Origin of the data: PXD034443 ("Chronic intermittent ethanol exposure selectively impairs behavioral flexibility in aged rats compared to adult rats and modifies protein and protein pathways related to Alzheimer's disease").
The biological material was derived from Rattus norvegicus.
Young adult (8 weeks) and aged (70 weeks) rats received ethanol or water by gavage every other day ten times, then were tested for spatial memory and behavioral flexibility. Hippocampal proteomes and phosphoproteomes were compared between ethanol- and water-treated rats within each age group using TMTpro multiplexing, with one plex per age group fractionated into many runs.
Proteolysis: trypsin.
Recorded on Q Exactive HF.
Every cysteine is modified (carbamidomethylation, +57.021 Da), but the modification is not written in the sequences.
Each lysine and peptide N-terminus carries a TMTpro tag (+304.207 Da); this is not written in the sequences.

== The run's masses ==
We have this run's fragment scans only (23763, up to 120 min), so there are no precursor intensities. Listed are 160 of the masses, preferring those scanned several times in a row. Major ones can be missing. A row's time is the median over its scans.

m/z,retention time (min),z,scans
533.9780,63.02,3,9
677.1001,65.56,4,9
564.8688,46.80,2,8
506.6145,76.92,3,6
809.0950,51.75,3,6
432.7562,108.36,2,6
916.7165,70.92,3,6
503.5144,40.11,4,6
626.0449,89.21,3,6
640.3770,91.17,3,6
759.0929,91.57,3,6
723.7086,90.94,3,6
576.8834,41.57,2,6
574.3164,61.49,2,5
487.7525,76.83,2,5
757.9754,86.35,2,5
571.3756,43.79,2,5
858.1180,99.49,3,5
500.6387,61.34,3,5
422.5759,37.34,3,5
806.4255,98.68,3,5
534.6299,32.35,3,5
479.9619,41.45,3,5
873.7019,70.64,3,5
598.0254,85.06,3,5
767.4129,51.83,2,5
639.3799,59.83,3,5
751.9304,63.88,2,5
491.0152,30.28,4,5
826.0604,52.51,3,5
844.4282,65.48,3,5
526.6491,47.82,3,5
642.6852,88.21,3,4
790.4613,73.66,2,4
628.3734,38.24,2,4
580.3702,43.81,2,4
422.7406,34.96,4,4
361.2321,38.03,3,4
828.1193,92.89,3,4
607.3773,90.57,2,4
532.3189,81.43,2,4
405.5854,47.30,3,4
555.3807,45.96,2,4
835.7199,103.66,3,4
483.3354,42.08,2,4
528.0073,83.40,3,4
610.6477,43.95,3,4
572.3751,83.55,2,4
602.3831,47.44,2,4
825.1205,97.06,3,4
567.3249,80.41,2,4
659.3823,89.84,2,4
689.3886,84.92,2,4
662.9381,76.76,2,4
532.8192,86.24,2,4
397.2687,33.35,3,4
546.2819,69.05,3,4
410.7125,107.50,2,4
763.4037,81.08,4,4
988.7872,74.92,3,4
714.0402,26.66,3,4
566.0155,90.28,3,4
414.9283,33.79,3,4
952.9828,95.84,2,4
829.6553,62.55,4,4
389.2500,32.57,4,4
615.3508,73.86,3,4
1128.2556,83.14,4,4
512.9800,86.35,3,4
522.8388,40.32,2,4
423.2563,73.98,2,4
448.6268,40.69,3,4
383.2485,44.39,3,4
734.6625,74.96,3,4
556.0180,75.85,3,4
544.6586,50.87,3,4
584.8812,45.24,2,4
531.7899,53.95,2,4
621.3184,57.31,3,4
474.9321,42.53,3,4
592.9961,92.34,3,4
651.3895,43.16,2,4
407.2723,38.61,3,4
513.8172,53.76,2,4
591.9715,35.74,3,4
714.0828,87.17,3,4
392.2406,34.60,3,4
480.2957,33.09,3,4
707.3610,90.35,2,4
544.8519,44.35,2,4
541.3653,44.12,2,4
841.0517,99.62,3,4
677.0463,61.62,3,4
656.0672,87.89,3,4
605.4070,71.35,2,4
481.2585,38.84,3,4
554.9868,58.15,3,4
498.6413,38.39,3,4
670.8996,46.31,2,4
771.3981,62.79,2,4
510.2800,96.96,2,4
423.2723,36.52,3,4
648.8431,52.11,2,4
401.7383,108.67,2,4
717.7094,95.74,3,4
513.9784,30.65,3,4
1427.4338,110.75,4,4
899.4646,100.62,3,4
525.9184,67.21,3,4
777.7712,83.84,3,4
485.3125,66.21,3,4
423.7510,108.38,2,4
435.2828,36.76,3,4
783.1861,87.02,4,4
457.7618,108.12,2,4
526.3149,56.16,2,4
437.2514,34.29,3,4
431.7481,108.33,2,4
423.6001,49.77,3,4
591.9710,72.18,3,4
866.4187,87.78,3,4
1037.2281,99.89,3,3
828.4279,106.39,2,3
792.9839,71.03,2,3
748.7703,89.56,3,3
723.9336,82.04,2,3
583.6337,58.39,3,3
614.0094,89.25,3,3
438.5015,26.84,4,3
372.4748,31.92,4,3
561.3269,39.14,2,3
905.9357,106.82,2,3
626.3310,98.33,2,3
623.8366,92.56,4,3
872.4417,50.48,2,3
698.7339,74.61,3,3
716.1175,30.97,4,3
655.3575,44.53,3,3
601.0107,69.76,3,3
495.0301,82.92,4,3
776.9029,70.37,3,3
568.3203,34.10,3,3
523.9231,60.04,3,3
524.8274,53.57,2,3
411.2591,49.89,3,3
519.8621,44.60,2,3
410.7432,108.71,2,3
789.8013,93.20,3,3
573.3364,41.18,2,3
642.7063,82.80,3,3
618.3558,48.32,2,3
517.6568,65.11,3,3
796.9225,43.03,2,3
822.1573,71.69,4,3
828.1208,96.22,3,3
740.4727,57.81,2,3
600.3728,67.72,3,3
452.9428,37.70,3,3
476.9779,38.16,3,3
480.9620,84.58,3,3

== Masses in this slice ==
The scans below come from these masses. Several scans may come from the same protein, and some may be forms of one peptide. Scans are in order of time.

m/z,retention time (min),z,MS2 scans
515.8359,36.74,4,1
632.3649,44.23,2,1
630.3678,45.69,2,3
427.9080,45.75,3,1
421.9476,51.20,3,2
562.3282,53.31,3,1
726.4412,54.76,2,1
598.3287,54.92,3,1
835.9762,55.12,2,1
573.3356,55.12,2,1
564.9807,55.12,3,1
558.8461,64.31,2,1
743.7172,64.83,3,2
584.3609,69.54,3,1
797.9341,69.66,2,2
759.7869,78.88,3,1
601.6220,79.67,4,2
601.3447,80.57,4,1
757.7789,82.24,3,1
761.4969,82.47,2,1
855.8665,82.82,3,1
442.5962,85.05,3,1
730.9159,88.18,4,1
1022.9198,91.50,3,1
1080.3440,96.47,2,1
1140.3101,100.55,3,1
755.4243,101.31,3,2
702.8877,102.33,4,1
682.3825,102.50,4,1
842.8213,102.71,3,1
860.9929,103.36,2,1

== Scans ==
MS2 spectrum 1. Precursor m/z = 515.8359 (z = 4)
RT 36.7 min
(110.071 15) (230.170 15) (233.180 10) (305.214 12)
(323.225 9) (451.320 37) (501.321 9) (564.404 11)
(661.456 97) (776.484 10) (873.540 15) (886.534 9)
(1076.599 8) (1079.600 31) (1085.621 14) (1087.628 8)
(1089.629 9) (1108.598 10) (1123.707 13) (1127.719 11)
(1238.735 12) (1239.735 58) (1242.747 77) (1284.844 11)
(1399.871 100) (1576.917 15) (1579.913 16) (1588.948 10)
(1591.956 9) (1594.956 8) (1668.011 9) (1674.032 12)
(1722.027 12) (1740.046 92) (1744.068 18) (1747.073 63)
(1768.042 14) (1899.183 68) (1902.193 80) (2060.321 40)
Possible identities: {"KKDDPLK": "99%"}
Source protein: Sacsin (Sacs, D4A1D3)
Peaks accounted for:
* 305.214 = tag ion
* 451.320 = y1
* 564.404 = y2
* 661.456 = y3
* 776.484 = y4
* 1284.844 = b3
* 1399.871 = b4
* 2060.321 = precursor

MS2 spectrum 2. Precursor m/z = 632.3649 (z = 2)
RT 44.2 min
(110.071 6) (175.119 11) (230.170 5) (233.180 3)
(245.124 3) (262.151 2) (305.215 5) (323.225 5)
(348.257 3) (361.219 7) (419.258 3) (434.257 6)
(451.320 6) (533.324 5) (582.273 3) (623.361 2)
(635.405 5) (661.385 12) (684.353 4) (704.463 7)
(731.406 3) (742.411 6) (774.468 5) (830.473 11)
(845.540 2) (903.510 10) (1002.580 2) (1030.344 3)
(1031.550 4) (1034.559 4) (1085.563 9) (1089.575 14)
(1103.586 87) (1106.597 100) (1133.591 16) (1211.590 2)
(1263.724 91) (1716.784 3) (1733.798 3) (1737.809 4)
Possible identities: {"EVQIEVSR": "99%"}
Source protein: Netrin receptor UNC5B (Unc5b, O08722)
Peaks accounted for:
* 175.119 = y1
* 245.124 = y2-NH3
* 262.151 = y2
* 305.215 = tag ion
* 361.219 = y3
* 434.257 = b1
* 533.324 = b2
* 623.361 = precursor-H2O^2+
* 661.385 = b3
* 731.406 = y6
* 774.468 = b4
* 830.473 = y7
* 903.510 = b5
* 1002.580 = b6
* 1263.724 = precursor

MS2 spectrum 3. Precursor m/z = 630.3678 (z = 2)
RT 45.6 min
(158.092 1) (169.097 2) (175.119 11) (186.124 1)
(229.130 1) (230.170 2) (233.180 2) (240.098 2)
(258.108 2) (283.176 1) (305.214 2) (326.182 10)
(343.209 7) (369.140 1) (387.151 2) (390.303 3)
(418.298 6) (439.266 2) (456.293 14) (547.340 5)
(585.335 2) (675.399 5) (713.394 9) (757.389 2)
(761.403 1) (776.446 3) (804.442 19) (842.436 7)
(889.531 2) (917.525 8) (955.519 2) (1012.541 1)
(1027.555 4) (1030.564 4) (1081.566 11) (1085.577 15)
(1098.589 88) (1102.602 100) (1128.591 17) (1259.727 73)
Possible identities: {"IEQELPAR": "99%"}
Source protein: Neuronal pentraxin receptor (Nptxr, O35764)
Peaks accounted for:
* 158.092 = y1-NH3
* 175.119 = y1
* 229.130 = y2-NH3
* 305.214 = tag ion
* 326.182 = y3-NH3
* 343.209 = y3
* 369.140 = EQE-H2O internal
* 387.151 = EQE internal
* 390.303 = a1
* 418.298 = b1
* 439.266 = y4-NH3
* 456.293 = y4
* 547.340 = b2
* 585.335 = y5
* 675.399 = b3
* 713.394 = y6
* 776.446 = a4
* 804.442 = b4
* 842.436 = y7
* 889.531 = a5
* 917.525 = b5
* 1259.727 = precursor

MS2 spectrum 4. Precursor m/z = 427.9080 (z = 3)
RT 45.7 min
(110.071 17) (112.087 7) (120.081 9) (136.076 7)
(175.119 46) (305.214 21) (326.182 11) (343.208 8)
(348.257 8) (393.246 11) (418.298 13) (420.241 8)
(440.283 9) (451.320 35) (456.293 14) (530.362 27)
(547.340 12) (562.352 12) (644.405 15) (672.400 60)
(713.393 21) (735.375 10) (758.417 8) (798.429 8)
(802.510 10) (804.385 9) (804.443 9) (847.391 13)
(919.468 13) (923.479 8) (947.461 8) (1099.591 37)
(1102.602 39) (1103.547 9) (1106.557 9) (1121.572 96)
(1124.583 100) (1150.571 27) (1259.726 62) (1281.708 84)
Possible identities: {"IEQELPAR with a sodium ion in place of a proton (+21.982 Da); the site is not settled": "40%"}
Source protein: Neuronal pentraxin receptor (Nptxr, O35764), if the peptide is right
Peaks accounted for:
* 112.087 = immonium R-NH3
* 175.119 = y1
* 305.214 = tag ion
* 326.182 = y3-NH3
* 343.208 = y3
* 418.298 = b1
* 456.293 = y4
* 547.340 = b2
* 735.375 = y6
* 847.391 = y7-NH3
* 1281.708 = precursor

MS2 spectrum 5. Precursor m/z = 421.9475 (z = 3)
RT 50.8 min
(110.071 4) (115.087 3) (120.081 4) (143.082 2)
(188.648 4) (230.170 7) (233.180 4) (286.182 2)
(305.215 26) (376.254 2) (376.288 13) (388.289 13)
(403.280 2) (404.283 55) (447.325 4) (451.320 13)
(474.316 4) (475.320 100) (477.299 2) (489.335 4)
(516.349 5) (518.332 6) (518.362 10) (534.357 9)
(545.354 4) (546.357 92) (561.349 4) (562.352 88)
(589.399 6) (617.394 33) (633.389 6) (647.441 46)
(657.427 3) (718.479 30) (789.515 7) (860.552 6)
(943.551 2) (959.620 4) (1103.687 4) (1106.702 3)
Possible identities: {"VAAAIT[Dehydrated]K": "45%", "VAAALT[Dehydrated]K": "45%"}
Source protein: Tropomodulin-2 (Tmod2, P70566)
Peaks accounted for (first sequence):
* 115.087 = AA-CO internal
* 143.082 = AA internal
* 305.215 = tag ion
* 376.288 = a1
* 404.283 = b1
* 447.325 = a2
* 451.320 = y1
* 475.320 = b2
* 516.349 = y2-H2O
* 518.362 = a3
* 534.357 = y2
* 546.357 = b3
* 589.399 = a4
* 617.394 = b4
* 647.441 = y3
* 718.479 = y4
* 789.515 = y5
* 860.552 = y6

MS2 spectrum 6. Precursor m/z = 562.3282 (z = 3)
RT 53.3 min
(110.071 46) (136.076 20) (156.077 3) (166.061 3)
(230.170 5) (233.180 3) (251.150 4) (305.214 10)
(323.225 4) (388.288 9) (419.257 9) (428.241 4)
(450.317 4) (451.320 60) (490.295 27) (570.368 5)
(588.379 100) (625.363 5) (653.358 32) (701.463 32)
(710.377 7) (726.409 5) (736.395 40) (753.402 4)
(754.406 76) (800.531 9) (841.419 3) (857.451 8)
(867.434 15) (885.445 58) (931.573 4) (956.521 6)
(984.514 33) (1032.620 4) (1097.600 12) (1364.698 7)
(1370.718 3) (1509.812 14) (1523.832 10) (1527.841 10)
Possible identities: {"NAYTMVLHK": "99%"}
Source protein: Cullin-3 (Cul3, B5DF89)
Peaks accounted for:
* 110.071 = immonium H
* 136.076 = immonium Y
* 251.150 = LH internal
* 305.214 = tag ion
* 419.257 = b1
* 451.320 = y1
* 490.295 = b2
* 570.368 = y2-H2O
* 588.379 = y2
* 625.363 = a3
* 653.358 = b3
* 701.463 = y3
* 726.409 = a4
* 736.395 = b4-H2O
* 754.406 = b4
* 800.531 = y4
* 857.451 = a5
* 867.434 = b5-H2O
* 885.445 = b5
* 931.573 = y5
* 956.521 = a6
* 984.514 = b6
* 1032.620 = y6
* 1097.600 = b7

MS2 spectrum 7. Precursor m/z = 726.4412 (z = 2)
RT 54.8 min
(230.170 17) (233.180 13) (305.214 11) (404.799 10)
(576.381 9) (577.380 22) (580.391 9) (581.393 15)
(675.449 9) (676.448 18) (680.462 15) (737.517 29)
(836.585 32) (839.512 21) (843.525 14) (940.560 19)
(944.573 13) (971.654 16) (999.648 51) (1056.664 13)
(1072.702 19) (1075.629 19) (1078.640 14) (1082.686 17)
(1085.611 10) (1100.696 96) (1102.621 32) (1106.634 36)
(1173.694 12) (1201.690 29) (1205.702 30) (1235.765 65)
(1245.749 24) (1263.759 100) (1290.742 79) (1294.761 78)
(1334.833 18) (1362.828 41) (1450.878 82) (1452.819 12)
Possible identities: {"KVYTYVA": "98%"}
Source protein: Cullin-3 (Cul3, B5DF89)
Peaks accounted for:
* 305.214 = tag ion
* 737.517 = b1
* 836.585 = b2
* 971.654 = a3
* 999.648 = b3
* 1072.702 = a4
* 1082.686 = b4-H2O
* 1100.696 = b4
* 1235.765 = a5
* 1245.749 = b5-H2O
* 1263.759 = b5
* 1334.833 = a6
* 1362.828 = b6

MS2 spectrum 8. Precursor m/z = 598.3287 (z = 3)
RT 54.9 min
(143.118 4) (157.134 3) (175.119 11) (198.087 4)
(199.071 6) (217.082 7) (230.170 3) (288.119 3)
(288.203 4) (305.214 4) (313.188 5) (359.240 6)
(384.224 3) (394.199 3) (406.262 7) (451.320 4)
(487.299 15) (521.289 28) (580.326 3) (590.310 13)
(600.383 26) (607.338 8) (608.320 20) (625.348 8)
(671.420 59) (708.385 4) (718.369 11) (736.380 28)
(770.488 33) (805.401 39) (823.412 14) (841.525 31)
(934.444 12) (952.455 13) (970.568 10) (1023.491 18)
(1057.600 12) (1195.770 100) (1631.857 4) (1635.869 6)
Possible identities: {"TDSQSEAVAIQAIR": "99%"}
Source protein: Arf-GAP with GTPase, ANK repeat and PH domain-containing protein 2 (Agap2, Q8CGU4)
Peaks accounted for:
* 175.119 = y1
* 199.071 = SE-H2O internal
* 217.082 = SE internal
* 288.119 = SEA internal
* 288.203 = y2
* 305.214 = tag ion
* 313.188 = AIQ internal
* 359.240 = y3
* 384.224 = AIQA internal
* 406.262 = b1
* 487.299 = y4
* 521.289 = b2
* 580.326 = a3
* 590.310 = b3-H2O
* 600.383 = y5
* 608.320 = b3
* 671.420 = y6
* 708.385 = a4
* 718.369 = b4-H2O
* 736.380 = b4
* 770.488 = y7
* 805.401 = b5-H2O
* 823.412 = b5
* 841.525 = y8
* 934.444 = b6-H2O
* 952.455 = b6
* 970.568 = y9
* 1023.491 = b7
* 1057.600 = y10

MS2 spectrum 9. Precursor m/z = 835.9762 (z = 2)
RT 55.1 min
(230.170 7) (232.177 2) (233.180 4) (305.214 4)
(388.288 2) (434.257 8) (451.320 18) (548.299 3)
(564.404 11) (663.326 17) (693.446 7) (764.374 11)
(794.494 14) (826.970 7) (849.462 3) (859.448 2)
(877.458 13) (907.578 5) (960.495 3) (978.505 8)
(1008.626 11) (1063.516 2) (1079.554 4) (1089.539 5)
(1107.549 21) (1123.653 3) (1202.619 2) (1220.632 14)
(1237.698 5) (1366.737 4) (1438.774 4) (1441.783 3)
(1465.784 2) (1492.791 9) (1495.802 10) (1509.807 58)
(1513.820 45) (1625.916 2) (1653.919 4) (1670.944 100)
Possible identities: {"ENDTLTEIK": "99%"}
Source protein: Tropomodulin-2 (Tmod2, P70566)
Peaks accounted for:
* 305.214 = tag ion
* 434.257 = b1
* 451.320 = y1
* 548.299 = b2
* 564.404 = y2
* 663.326 = b3
* 693.446 = y3
* 764.374 = b4
* 794.494 = y4
* 826.970 = precursor-H2O^2+
* 849.462 = a5
* 859.448 = b5-H2O
* 877.458 = b5
* 907.578 = y5
* 960.495 = b6-H2O
* 978.505 = b6
* 1008.626 = y6
* 1079.554 = a7
* 1089.539 = b7-H2O
* 1107.549 = b7
* 1123.653 = y7
* 1202.619 = b8-H2O
* 1220.632 = b8
* 1237.698 = y8
* 1670.944 = precursor

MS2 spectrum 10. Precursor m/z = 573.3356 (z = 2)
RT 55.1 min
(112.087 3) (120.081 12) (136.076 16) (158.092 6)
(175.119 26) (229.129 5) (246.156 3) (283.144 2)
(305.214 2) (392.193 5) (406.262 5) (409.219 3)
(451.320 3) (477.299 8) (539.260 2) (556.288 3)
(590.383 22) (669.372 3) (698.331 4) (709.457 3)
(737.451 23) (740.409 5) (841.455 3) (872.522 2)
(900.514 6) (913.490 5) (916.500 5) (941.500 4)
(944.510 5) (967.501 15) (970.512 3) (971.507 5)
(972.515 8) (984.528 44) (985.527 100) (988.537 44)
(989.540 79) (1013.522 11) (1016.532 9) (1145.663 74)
Possible identities: {"TALFYAR": "99%"}
Source protein: Arf-GAP with GTPase, ANK repeat and PH domain-containing protein 2 (Agap2, Q8CGU4)
Peaks accounted for:
* 112.087 = immonium R-NH3
* 120.081 = immonium F
* 136.076 = immonium Y
* 158.092 = y1-NH3
* 175.119 = y1
* 229.129 = y2-NH3
* 246.156 = y2
* 305.214 = tag ion
* 392.193 = y3-NH3
* 406.262 = b1
* 409.219 = y3
* 477.299 = b2
* 539.260 = y4-NH3
* 556.288 = y4
* 590.383 = b3
* 669.372 = y5
* 709.457 = a4
* 737.451 = b4
* 740.409 = y6
* 872.522 = a5
* 900.514 = b5
* 1145.663 = precursor

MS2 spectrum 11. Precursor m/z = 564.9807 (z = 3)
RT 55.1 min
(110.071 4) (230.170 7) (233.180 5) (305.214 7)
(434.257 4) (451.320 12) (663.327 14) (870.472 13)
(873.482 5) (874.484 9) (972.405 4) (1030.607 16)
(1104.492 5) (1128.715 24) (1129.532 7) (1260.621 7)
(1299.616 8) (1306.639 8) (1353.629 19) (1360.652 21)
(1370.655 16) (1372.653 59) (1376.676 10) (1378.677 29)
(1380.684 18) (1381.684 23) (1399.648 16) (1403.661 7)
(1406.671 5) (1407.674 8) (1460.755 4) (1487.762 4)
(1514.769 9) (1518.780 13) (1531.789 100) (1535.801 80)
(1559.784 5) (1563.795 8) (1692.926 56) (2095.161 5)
Possible identities: {"ENDTLTEIK with a sodium ion in place of a proton (+21.982 Da); the site is not settled": "35%"}
Source protein: Tropomodulin-2 (Tmod2, P70566), if the peptide is right
Peaks accounted for:
* 305.214 = tag ion
* 434.257 = b1
* 451.320 = y1
* 663.327 = b3
* 1030.607 = y6
* 1129.532 = b7
* 1692.926 = precursor

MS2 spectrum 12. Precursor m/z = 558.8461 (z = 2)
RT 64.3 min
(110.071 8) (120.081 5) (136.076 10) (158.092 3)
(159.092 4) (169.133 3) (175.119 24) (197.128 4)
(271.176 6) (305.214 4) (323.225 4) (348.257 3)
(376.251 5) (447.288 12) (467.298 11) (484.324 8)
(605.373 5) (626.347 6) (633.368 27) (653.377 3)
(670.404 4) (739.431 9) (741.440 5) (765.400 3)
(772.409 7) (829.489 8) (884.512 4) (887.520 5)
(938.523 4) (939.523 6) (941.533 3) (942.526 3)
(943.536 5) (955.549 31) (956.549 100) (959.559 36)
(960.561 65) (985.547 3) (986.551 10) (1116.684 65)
Possible identities: {"AAWPVLR": "99%"}
Source protein: NAC alpha domain containing (Nacad, A0ABK0L8A8)
Peaks accounted for:
* 158.092 = y1-NH3
* 159.092 = immonium W
* 175.119 = y1
* 271.176 = y2-NH3
* 305.214 = tag ion
* 348.257 = a1
* 376.251 = b1
* 447.288 = b2
* 467.298 = y4-NH3
* 484.324 = y4
* 605.373 = a3
* 633.368 = b3
* 653.377 = y5-NH3
* 670.404 = y5
* 741.440 = y6
* 829.489 = b5
* 1116.684 = precursor

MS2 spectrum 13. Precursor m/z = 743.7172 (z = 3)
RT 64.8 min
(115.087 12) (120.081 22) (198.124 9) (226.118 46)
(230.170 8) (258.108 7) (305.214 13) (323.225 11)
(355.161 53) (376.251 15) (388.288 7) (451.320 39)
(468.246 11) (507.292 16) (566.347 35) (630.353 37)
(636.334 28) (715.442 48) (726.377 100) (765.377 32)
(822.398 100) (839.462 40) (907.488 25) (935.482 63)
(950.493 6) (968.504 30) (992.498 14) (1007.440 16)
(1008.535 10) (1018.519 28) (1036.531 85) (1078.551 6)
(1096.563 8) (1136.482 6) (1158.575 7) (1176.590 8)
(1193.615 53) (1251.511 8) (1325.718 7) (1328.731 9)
Possible identities: {"AMEEGLTPQEICDK": "99%"}
Source protein: Methionine--tRNA ligase, cytoplasmic (Mars1, D3Z941)
Peaks accounted for:
* 198.124 = PQ-CO internal
* 226.118 = PQ internal
* 258.108 = QE internal
* 305.214 = tag ion
* 355.161 = PQE internal
* 376.251 = b1
* 451.320 = y1
* 468.246 = PQEI internal
* 507.292 = b2
* 566.347 = y2
* 636.334 = b3
* 726.377 = y3
* 765.377 = b4
* 822.398 = b5
* 839.462 = y4
* 907.488 = a6
* 935.482 = b6
* 950.493 = y5-H2O
* 968.504 = y5
* 1008.535 = a7
* 1018.519 = b7-H2O
* 1036.531 = b7
* 1078.551 = y6-H2O
* 1096.563 = y6
* 1176.590 = y7-NH3
* 1193.615 = y7

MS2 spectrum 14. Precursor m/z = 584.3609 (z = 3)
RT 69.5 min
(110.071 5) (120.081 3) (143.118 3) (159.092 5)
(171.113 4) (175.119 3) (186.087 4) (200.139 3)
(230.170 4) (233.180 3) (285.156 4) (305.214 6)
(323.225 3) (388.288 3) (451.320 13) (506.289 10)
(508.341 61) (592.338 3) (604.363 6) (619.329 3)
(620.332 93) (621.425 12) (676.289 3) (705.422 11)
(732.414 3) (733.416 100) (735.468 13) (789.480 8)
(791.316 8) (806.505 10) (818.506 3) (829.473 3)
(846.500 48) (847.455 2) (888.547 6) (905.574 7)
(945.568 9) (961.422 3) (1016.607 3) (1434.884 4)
Possible identities: {"SNNLIVANLGK": "99%"}
Source protein: Vacuolar protein sorting 13 homolog D (Vps13d, A0A8I6GHP9)
Peaks accounted for:
* 143.118 = VA-CO internal
* 171.113 = VA internal
* 186.087 = AN internal
* 285.156 = VAN internal
* 305.214 = tag ion
* 451.320 = y1
* 506.289 = b2
* 508.341 = y2
* 592.338 = a3
* 620.332 = b3
* 621.425 = y3
* 705.422 = a4
* 733.416 = b4
* 735.468 = y4
* 789.480 = y5-NH3
* 806.505 = y5
* 818.506 = a5
* 829.473 = b5-NH3
* 846.500 = b5
* 888.547 = y6-NH3
* 905.574 = y6
* 945.568 = b6
* 1016.607 = b7

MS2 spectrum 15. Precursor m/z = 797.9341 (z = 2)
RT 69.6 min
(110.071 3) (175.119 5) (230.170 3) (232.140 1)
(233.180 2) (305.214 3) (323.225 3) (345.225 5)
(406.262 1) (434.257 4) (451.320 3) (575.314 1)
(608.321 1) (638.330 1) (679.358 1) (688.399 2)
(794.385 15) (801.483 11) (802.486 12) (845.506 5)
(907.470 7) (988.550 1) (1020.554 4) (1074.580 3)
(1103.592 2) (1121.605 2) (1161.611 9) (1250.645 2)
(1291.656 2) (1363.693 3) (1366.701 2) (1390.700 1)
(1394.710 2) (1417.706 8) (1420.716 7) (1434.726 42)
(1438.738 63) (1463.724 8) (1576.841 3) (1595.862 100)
Possible identities: {"ESSADILTEIGR": "99%"}
Source protein: Voltage-gated monoatomic cation channel TMEM109 (Tmem109, Q6AYQ4)
Peaks accounted for:
* 175.119 = y1
* 232.140 = y2
* 305.214 = tag ion
* 345.225 = y3
* 406.262 = a1
* 434.257 = b1
* 575.314 = y5
* 608.321 = b3
* 679.358 = b4
* 688.399 = y6
* 794.385 = b5
* 801.483 = y7
* 907.470 = b6
* 1020.554 = b7
* 1074.580 = y10
* 1103.592 = b8-H2O
* 1121.605 = b8
* 1161.611 = y11
* 1250.645 = b9

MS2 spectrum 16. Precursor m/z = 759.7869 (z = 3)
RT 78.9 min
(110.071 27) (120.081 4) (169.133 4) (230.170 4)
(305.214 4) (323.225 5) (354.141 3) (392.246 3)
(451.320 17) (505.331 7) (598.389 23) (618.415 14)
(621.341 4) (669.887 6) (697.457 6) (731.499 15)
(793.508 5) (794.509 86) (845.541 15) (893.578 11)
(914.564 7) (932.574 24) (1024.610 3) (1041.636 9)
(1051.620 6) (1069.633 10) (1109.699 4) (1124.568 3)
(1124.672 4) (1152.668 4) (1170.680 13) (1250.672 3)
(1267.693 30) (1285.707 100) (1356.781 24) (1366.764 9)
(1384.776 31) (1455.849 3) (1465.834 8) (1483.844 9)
Possible identities: {"SILLNSHTDVVPVFK": "99%"}
Source protein: Aminoacylase-1A (Acy1a, Q6AYS7) (or a close relative)
Peaks accounted for:
* 110.071 = immonium H
* 120.081 = immonium F
* 305.214 = tag ion
* 354.141 = HTD internal
* 392.246 = b1
* 451.320 = y1
* 505.331 = b2
* 598.389 = y2
* 618.415 = b3
* 697.457 = y3
* 731.499 = b4
* 794.509 = y4
* 845.541 = b5
* 893.578 = y5
* 914.564 = b6-H2O
* 932.574 = b6
* 1041.636 = a7
* 1051.620 = b7-H2O
* 1069.633 = b7
* 1152.668 = b8-H2O
* 1170.680 = b8
* 1267.693 = b9-H2O
* 1285.707 = b9
* 1356.781 = a10
* 1366.764 = b10-H2O
* 1384.776 = b10
* 1455.849 = a11
* 1465.834 = b11-H2O
* 1483.844 = b11

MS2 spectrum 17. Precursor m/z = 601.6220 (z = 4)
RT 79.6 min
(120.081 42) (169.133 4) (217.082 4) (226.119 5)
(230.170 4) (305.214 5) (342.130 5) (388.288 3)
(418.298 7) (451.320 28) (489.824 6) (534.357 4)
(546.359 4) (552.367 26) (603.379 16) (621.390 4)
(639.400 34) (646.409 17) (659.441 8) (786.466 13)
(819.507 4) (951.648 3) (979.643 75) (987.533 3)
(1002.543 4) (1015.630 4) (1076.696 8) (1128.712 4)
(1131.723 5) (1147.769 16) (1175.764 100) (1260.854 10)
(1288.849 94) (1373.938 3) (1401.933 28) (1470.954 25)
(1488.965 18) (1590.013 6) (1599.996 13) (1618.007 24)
Possible identities: {"LEKPVLLSEFSTK": "99%"}
Source protein: Protein phosphatase 1 regulatory inhibitor subunit 16B (Ppp1r16b, D4AA72)
Peaks accounted for:
* 120.081 = immonium F
* 217.082 = SE internal
* 305.214 = tag ion
* 418.298 = b1
* 451.320 = y1
* 534.357 = y2-H2O
* 552.367 = y2
* 621.390 = y3-H2O
* 639.400 = y3
* 786.466 = y4
* 951.648 = a3
* 979.643 = b3
* 1002.543 = y6
* 1076.696 = b4
* 1147.769 = a5
* 1175.764 = b5
* 1260.854 = a6
* 1288.849 = b6
* 1373.938 = a7
* 1401.933 = b7
* 1470.954 = b8-H2O
* 1488.965 = b8
* 1590.013 = a9
* 1599.996 = b9-H2O
* 1618.007 = b9

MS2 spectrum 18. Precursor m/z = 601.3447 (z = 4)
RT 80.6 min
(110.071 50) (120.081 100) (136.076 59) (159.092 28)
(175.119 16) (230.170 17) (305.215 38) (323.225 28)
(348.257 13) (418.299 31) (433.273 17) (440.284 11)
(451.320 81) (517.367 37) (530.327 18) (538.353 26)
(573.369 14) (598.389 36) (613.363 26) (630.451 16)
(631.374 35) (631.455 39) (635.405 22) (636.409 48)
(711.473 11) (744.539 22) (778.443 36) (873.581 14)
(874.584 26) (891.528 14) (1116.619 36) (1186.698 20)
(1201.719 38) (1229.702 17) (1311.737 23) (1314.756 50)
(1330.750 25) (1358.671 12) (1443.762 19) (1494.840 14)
Possible identities: unassigned

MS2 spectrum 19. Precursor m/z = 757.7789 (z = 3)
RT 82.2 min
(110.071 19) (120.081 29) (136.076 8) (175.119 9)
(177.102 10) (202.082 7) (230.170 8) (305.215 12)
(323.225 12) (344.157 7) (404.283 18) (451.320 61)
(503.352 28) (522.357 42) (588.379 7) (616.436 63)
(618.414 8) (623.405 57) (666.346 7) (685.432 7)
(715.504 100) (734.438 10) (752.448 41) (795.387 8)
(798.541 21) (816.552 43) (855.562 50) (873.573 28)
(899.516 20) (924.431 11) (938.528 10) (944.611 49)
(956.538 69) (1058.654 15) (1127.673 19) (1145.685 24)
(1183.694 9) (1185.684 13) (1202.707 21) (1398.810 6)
Possible identities: {"VVLVTGANSGIGFETAK": "99%"}
Source protein: WW domain-containing oxidoreductase (AABR07043897.1, A0ABK0L3D1)
Peaks accounted for:
* 120.081 = immonium F
* 202.082 = NS internal
* 305.215 = tag ion
* 344.157 = TGAN internal
* 404.283 = b1
* 451.320 = y1
* 503.352 = b2
* 522.357 = y2
* 616.436 = b3
* 623.405 = y3
* 715.504 = b4
* 734.438 = y4-H2O
* 752.448 = y4
* 798.541 = b5-H2O
* 816.552 = b5
* 855.562 = b6-H2O
* 873.573 = b6
* 899.516 = y5
* 938.528 = y6-H2O
* 944.611 = b7
* 956.538 = y6
* 1058.654 = b8
* 1127.673 = b9-H2O
* 1145.685 = b9
* 1185.684 = b10-NH3
* 1202.707 = b10

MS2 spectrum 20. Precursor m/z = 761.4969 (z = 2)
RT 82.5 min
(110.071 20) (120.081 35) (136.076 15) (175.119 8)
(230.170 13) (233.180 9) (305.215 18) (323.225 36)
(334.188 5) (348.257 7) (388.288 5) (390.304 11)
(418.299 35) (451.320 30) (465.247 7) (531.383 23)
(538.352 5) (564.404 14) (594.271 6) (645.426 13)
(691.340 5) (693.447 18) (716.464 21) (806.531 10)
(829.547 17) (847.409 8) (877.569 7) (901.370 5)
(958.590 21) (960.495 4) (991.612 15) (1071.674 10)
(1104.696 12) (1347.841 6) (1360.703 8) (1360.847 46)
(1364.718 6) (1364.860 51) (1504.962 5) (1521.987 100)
Possible identities: {"LINAIELK": "99%"}
Source protein: Methionine--tRNA ligase, cytoplasmic (Mars1, D3Z941)
Peaks accounted for:
* 305.215 = tag ion
* 390.304 = a1
* 418.299 = b1
* 451.320 = y1
* 531.383 = b2
* 564.404 = y2
* 645.426 = b3
* 693.447 = y3
* 716.464 = b4
* 806.531 = y4
* 829.547 = b5
* 877.569 = y5
* 958.590 = b6
* 991.612 = y6
* 1071.674 = b7
* 1104.696 = y7
* 1521.987 = precursor

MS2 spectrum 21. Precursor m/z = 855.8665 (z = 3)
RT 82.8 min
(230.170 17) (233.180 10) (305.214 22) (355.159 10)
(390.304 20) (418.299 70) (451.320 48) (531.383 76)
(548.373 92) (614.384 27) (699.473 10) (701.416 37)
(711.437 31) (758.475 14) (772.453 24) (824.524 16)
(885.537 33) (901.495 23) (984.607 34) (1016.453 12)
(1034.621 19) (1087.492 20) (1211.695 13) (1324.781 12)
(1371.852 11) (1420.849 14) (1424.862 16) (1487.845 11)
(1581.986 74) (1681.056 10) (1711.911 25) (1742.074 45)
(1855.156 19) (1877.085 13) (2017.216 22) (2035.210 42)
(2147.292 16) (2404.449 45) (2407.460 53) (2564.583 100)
Possible identities: {"ILPAGEVPLKDIYPK": "99%"}
Source protein: von Willebrand factor A domain-containing protein 8 (Vwa8, A0A0G2K3W1)
Peaks accounted for:
* 305.214 = tag ion
* 355.159 = PAGE internal
* 390.304 = a1
* 418.299 = b1
* 451.320 = y1
* 531.383 = b2
* 548.373 = y2
* 699.473 = b4
* 711.437 = y3
* 758.475 = PLKD internal
* 824.524 = y4
* 885.537 = b6
* 984.607 = b7
* 1034.621 = PLKDIY internal
* 1371.852 = y6
* 1581.986 = y8
* 1681.056 = y9
* 1742.074 = b11
* 1855.156 = b12
* 2017.216 = y13-H2O
* 2035.210 = y13

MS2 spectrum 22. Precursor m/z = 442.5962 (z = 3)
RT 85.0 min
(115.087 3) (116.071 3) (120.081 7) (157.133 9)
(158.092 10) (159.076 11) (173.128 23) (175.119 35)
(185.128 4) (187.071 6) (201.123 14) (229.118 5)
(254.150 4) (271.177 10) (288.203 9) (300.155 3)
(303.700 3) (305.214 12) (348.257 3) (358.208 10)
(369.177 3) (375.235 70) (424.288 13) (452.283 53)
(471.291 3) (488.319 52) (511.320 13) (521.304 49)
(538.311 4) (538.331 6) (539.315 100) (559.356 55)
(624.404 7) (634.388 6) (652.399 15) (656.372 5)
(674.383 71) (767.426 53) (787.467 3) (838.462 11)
Possible identities: {"FSLDALSLR": "99%"}
Source protein: Cytoplasmic dynein 1 light intermediate chain 1 (Dync1li1, Q9QXU8)
Peaks accounted for:
* 120.081 = immonium F
* 157.133 = AL-CO internal
* 158.092 = y1-NH3
* 159.076 = DA-CO internal
* 173.128 = SL-CO internal
* 175.119 = y1
* 185.128 = AL internal
* 187.071 = DA internal
* 201.123 = SL internal
* 229.118 = LD internal
* 271.177 = y2-NH3
* 288.203 = y2
* 300.155 = LDA internal
* 305.214 = tag ion
* 358.208 = y3-NH3
* 375.235 = y3
* 424.288 = a1
* 452.283 = b1
* 471.291 = y4-NH3
* 488.319 = y4
* 511.320 = a2
* 521.304 = b2-H2O
* 539.315 = b2
* 559.356 = y5
* 624.404 = a3
* 634.388 = b3-H2O
* 652.399 = b3
* 656.372 = y6-H2O
* 674.383 = y6
* 767.426 = b4
* 787.467 = y7
* 838.462 = b5

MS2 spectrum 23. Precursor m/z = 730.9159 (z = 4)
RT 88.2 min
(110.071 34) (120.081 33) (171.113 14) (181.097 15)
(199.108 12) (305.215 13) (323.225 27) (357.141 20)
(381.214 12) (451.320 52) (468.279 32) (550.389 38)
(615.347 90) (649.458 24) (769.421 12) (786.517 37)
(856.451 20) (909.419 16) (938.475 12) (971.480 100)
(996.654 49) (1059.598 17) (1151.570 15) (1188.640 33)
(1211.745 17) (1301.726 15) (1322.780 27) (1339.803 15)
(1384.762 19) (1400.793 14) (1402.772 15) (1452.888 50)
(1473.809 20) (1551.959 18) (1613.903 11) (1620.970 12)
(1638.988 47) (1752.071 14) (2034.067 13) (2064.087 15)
Possible identities: {"YFPGSDPTLSVLQNTPIHVVK": "99%"}
Source protein: Sacsin (Sacs, D4A1D3)
Peaks accounted for:
* 110.071 = immonium H
* 120.081 = immonium F
* 171.113 = PT-CO internal
* 181.097 = PT-H2O internal
* 199.108 = PT internal
* 305.215 = tag ion
* 357.141 = PGSD internal
* 451.320 = y1
* 468.279 = b1
* 550.389 = y2
* 615.347 = b2
* 649.458 = y3
* 769.421 = b4
* 786.517 = y4
* 856.451 = b5
* 971.480 = b6
* 996.654 = y6
* 1151.570 = b8-H2O
* 1211.745 = y8
* 1322.780 = y9-NH3
* 1339.803 = y9
* 1452.888 = y10
* 1551.959 = y11
* 1620.970 = y12-H2O
* 1638.988 = y12
* 1752.071 = y13

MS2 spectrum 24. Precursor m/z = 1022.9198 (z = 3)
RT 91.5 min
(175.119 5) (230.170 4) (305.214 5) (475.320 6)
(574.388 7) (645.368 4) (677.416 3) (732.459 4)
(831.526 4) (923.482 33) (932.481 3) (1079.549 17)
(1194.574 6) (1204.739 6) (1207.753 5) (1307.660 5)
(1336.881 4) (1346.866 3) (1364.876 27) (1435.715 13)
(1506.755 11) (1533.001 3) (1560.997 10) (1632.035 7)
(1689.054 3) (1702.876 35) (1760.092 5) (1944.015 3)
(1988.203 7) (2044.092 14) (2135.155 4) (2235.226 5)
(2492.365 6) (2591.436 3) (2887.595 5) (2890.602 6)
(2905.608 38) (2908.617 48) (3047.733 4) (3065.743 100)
Possible identities: {"GLVGTVTKPVAGALDFASETAQAVR": "99%"}
Source protein: Vacuolar protein sorting 13 homolog D (Vps13d, A0A8I6GHP9)
Peaks accounted for:
* 175.119 = y1
* 305.214 = tag ion
* 475.320 = b2
* 574.388 = b3
* 645.368 = y6
* 732.459 = b5
* 831.526 = b6
* 932.481 = y9
* 1079.549 = y10
* 1194.574 = y11
* 1307.660 = y12
* 1336.881 = a8
* 1346.866 = b8-H2O
* 1364.876 = b8
* 1435.715 = y14
* 1506.755 = y15
* 1533.001 = a10
* 1560.997 = b10
* 1632.035 = b11
* 1689.054 = b12
* 1702.876 = y17
* 1760.092 = b13
* 1988.203 = b15

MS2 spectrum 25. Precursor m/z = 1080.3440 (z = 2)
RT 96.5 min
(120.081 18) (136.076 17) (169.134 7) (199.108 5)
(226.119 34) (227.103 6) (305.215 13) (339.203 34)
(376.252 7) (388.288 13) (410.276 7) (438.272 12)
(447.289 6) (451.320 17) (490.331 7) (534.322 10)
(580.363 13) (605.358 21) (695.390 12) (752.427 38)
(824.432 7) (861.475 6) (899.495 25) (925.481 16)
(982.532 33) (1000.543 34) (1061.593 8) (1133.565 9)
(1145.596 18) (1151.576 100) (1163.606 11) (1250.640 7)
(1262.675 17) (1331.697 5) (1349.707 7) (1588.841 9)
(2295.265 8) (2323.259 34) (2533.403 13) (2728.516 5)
Possible identities: unknown

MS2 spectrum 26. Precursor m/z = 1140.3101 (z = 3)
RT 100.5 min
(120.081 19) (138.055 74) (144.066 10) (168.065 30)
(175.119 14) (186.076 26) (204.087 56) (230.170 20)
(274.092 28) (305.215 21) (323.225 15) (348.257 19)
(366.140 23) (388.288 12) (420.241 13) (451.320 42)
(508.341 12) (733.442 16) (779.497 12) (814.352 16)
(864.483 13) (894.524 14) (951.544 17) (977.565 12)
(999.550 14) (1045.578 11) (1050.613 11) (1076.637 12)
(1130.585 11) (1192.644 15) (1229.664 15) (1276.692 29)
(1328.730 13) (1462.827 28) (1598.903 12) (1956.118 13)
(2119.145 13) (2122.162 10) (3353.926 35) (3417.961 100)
Possible identities: {"DTLVMLVVDM[Oxidation]SKPWTALDSLQK": "90%"}
Source protein: Cytoplasmic dynein 1 light intermediate chain 1 (Dync1li1, Q9QXU8)
Peaks accounted for:
* 305.215 = tag ion
* 420.241 = b1
* 451.320 = y1
* 733.442 = b4
* 779.497 = y4
* 864.483 = b5
* 894.524 = y5
* 977.565 = b6
* 1076.637 = b7
* 1462.827 = y10

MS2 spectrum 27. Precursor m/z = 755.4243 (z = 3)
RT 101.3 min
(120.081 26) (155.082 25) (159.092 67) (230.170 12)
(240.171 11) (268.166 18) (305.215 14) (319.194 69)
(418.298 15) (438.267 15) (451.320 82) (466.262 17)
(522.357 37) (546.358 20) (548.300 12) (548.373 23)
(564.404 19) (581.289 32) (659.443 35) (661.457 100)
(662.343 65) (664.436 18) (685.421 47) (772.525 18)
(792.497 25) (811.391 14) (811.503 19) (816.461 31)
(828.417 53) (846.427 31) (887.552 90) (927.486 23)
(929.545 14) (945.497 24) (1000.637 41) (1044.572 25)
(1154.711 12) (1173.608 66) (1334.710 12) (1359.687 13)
Possible identities: {"NENPSVLDWLMPLK": "99%"}
Source protein: Sacsin (Sacs, D4A1D3)
Peaks accounted for:
* 159.092 = immonium W
* 305.215 = tag ion
* 451.320 = y1
* 548.300 = b2
* 564.404 = y2
* 661.457 = y3
* 662.343 = b3
* 792.497 = y4
* 828.417 = b5-H2O
* 846.427 = b5
* 927.486 = b6-H2O
* 945.497 = b6
* 1173.608 = b8
* 1359.687 = b9

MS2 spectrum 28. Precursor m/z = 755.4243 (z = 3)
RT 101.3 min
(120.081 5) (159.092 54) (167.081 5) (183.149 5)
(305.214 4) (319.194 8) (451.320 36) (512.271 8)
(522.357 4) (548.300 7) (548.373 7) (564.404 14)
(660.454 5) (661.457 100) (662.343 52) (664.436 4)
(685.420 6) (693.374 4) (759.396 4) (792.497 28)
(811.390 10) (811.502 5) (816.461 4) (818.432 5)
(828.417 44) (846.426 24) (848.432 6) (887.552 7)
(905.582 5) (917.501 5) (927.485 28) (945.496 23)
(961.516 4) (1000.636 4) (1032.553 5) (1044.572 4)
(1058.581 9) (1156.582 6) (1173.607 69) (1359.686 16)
Same precursor as scan 27 and at about the same time. The peaks in common include that scan's b5, b6, b8, b9, y1, y2, y3 and y4.
Possible identities: {"NENPSVLDWLMPLK": "99%"}
Source protein: Sacsin (Sacs, D4A1D3)
Peaks accounted for:
* 159.092 = immonium W
* 305.214 = tag ion
* 451.320 = y1
* 512.271 = PSVLD internal
* 548.300 = b2
* 564.404 = y2
* 661.457 = y3
* 662.343 = b3
* 759.396 = b4
* 792.497 = y4
* 818.432 = a5
* 828.417 = b5-H2O
* 846.426 = b5
* 905.582 = y5
* 917.501 = a6
* 927.485 = b6-H2O
* 945.496 = b6
* 1058.581 = b7
* 1156.582 = b8-NH3
* 1173.607 = b8
* 1359.686 = b9

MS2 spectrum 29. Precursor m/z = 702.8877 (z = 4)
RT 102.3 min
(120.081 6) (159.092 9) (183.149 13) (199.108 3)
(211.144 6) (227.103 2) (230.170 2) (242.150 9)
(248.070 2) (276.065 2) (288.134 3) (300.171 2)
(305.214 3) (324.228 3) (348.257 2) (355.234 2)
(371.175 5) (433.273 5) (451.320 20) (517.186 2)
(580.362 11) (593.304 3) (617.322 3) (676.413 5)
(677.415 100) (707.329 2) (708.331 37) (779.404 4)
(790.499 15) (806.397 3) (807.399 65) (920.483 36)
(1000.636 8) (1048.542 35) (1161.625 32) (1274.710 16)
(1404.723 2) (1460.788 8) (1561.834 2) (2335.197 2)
Possible identities: {"QCDVLQLLWTSCPILPEK": "99%"}
Source protein: Sacsin (Sacs, D4A1D3)
Peaks accounted for:
* 159.092 = immonium W
* 183.149 = PI-CO internal
* 199.108 = PE-CO internal
* 211.144 = PI internal
* 227.103 = PE internal
* 242.150 = LQ internal
* 248.070 = SC internal
* 276.065 = CD internal
* 288.134 = WT internal
* 300.171 = LW internal
* 305.214 = tag ion
* 324.228 = PIL internal
* 355.234 = LQL internal
* 371.175 = CPI internal
* 433.273 = b1
* 451.320 = y1
* 580.362 = y2
* 593.304 = b2
* 677.415 = y3
* 708.331 = b3
* 779.404 = a4
* 790.499 = y4
* 807.399 = b4
* 920.483 = b5
* 1000.636 = y6
* 1048.542 = b6
* 1161.625 = b7
* 1274.710 = b8
* 1460.788 = b9
* 1561.834 = b10

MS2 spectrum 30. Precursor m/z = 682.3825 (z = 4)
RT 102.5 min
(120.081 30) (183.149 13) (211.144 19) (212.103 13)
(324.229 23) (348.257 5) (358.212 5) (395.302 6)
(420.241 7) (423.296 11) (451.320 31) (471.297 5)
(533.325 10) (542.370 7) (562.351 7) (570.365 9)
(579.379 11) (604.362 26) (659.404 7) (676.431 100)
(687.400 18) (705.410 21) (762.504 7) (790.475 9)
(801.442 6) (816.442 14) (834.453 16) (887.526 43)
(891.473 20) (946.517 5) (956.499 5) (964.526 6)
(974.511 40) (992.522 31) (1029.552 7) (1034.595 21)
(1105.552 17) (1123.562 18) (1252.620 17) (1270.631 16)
Possible identities: {"DLATEGTMFPLLVFPNPQK": "99%"}
Source protein: Vacuolar protein sorting 13 homolog D (Vps13d, A0A8I6GHP9)
Peaks accounted for:
* 120.081 = immonium F
* 183.149 = PL-CO internal
* 211.144 = PL internal
* 212.103 = PN internal
* 324.229 = PLL internal
* 358.212 = FPL internal
* 420.241 = b1
* 423.296 = PLLV internal
* 451.320 = y1
* 471.297 = FPLL internal
* 533.325 = b2
* 562.351 = y2-NH3
* 570.365 = PLLVF internal
* 579.379 = y2
* 604.362 = b3
* 659.404 = y3-NH3
* 676.431 = y3
* 687.400 = b4-H2O
* 705.410 = b4
* 790.475 = y4
* 816.442 = b5-H2O
* 834.453 = b5
* 887.526 = y5
* 891.473 = b6
* 964.526 = a7
* 974.511 = b7-H2O
* 992.522 = b7
* 1034.595 = y6
* 1105.552 = b8-H2O
* 1123.562 = b8
* 1252.620 = b9-H2O
* 1270.631 = b9

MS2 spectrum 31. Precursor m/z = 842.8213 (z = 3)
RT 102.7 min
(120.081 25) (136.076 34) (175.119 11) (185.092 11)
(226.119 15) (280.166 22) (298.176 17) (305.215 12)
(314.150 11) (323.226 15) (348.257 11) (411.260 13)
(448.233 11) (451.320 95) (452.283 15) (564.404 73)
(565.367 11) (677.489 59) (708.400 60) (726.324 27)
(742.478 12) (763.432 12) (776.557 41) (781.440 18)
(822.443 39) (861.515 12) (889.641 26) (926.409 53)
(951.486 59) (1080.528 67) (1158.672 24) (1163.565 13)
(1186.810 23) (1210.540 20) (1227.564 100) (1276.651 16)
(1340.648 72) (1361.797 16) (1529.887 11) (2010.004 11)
Possible identities: {"FGAQNEEM[Oxidation]LPSILVLLK": "99%"}
Source protein: Coatomer subunit gamma-1 (Copg1, Q4AEF8)
Peaks accounted for:
* 120.081 = immonium F
* 185.092 = PS internal
* 280.166 = LPS-H2O internal
* 298.176 = LPS internal
* 305.215 = tag ion
* 411.260 = LPSI internal
* 451.320 = y1
* 452.283 = b1
* 564.404 = y2
* 677.489 = y3
* 708.400 = b4
* 776.557 = y4
* 822.443 = b5
* 889.641 = y5
* 951.486 = b6
* 1080.528 = b7
* 1163.565 = b8-CH4SO
* 1186.810 = y8
* 1210.540 = b8-NH3
* 1227.564 = b8
* 1276.651 = b9-CH4SO
* 1340.648 = b9

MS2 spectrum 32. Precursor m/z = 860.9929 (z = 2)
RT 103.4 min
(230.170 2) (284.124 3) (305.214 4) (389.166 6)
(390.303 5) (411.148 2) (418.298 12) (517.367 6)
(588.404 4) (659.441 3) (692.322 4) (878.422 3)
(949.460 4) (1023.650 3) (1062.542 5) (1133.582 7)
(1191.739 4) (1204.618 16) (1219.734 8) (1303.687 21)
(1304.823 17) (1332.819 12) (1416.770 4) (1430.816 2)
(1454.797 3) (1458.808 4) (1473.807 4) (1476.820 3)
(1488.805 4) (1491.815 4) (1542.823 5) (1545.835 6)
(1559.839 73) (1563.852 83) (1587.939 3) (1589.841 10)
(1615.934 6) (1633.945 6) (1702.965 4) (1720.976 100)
Possible identities: unassigned

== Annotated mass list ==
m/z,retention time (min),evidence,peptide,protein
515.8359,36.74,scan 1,KKDDPLK,Sacs
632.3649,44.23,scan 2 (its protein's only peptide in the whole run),EVQIEVSR,Unc5b (rests on one peptide)
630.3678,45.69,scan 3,IEQELPAR,Nptxr
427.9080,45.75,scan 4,"IEQELPAR plus a sodium ion in place of a proton (+21.982 Da), site not determined (only a guess)","Nptxr, if the peptide is right"
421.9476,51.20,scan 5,VAAAIT[Dehydrated]K (I or L uncertain),Tmod2
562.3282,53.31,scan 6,NAYTMVLHK,Cul3
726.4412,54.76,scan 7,KVYTYVA,Cul3
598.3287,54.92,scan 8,TDSQSEAVAIQAIR,Agap2
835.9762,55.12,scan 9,ENDTLTEIK,Tmod2
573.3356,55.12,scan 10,TALFYAR,Agap2
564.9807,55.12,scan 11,ENDTLTEIK with a sodium ion in place of a proton (+21.982 Da) (unlocalised) (only a guess),"Tmod2, if the peptide is right"
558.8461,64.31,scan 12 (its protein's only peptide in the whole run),AAWPVLR,Nacad (rests on one peptide)
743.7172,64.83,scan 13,AMEEGLTPQEICDK,Mars1
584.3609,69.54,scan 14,SNNLIVANLGK,Vps13d
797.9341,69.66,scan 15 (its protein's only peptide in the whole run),ESSADILTEIGR,Tmem109 (rests on one peptide)
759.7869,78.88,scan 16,SILLNSHTDVVPVFK,Acy1a (or a close relative)
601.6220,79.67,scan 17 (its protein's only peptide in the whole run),LEKPVLLSEFSTK,Ppp1r16b (rests on one peptide)
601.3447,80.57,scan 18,unlabelled,-
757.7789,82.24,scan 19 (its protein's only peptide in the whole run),VVLVTGANSGIGFETAK,WW domain-containing oxidoreductase (A0ABK0L3D1) (rests on one peptide)
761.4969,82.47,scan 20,LINAIELK,Mars1
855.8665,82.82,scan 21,ILPAGEVPLKDIYPK,Vwa8
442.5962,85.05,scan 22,FSLDALSLR,Dync1li1
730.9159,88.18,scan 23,YFPGSDPTLSVLQNTPIHVVK,Sacs
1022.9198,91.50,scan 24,GLVGTVTKPVAGALDFASETAQAVR,Vps13d
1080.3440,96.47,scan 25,unlabelled,-
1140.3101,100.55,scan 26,DTLVMLVVDM[Oxidation]SKPWTALDSLQK,Dync1li1
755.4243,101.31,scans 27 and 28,NENPSVLDWLMPLK,Sacs
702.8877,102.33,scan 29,QCDVLQLLWTSCPILPEK,Sacs
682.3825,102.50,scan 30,DLATEGTMFPLLVFPNPQK,Vps13d
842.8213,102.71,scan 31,FGAQNEEM[Oxidation]LPSILVLLK,Copg1
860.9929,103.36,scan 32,unlabelled,-

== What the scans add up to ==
- Scans 1, 23, 27, 28 and 29: 4 peptides of Sacsin (Sacs, D4A1D3). These scans cover residues 179-185, 1035-1048, 2943-2963 and 3703-3720 of its 4590 residues.
- Scans 5 and 9: 2 peptides of Tropomodulin-2 (Tmod2, P70566). These scans cover residues 280-288 and 330-336 of its 351 residues. Scan 11 may belong here too.
- Scans 6 and 7: 2 peptides of Cullin-3 (Cul3, B5DF89). These scans cover residues 60-68 and 762-768 of its 768 residues.
- Scans 8 and 10: 2 peptides of Arf-GAP with GTPase, ANK repeat and PH domain-containing protein 2 (Agap2, Q8CGU4). These scans cover residues 919-932 and 1120-1126 of its 1186 residues.
- Scans 13 and 20: 2 peptides of Methionine--tRNA ligase, cytoplasmic (Mars1, D3Z941). These scans cover residues 324-337 and 426-433 of its 979 residues.
- Scans 14, 24 and 30: 3 peptides of Vacuolar protein sorting 13 homolog D (Vps13d, A0A8I6GHP9). These scans cover residues 560-578, 2043-2053 and 4190-4214 of its 4390 residues.
- Scans 22 and 26: 2 peptides of Cytoplasmic dynein 1 light intermediate chain 1 (Dync1li1, Q9QXU8). These scans cover residues 134-164 of its 523 residues.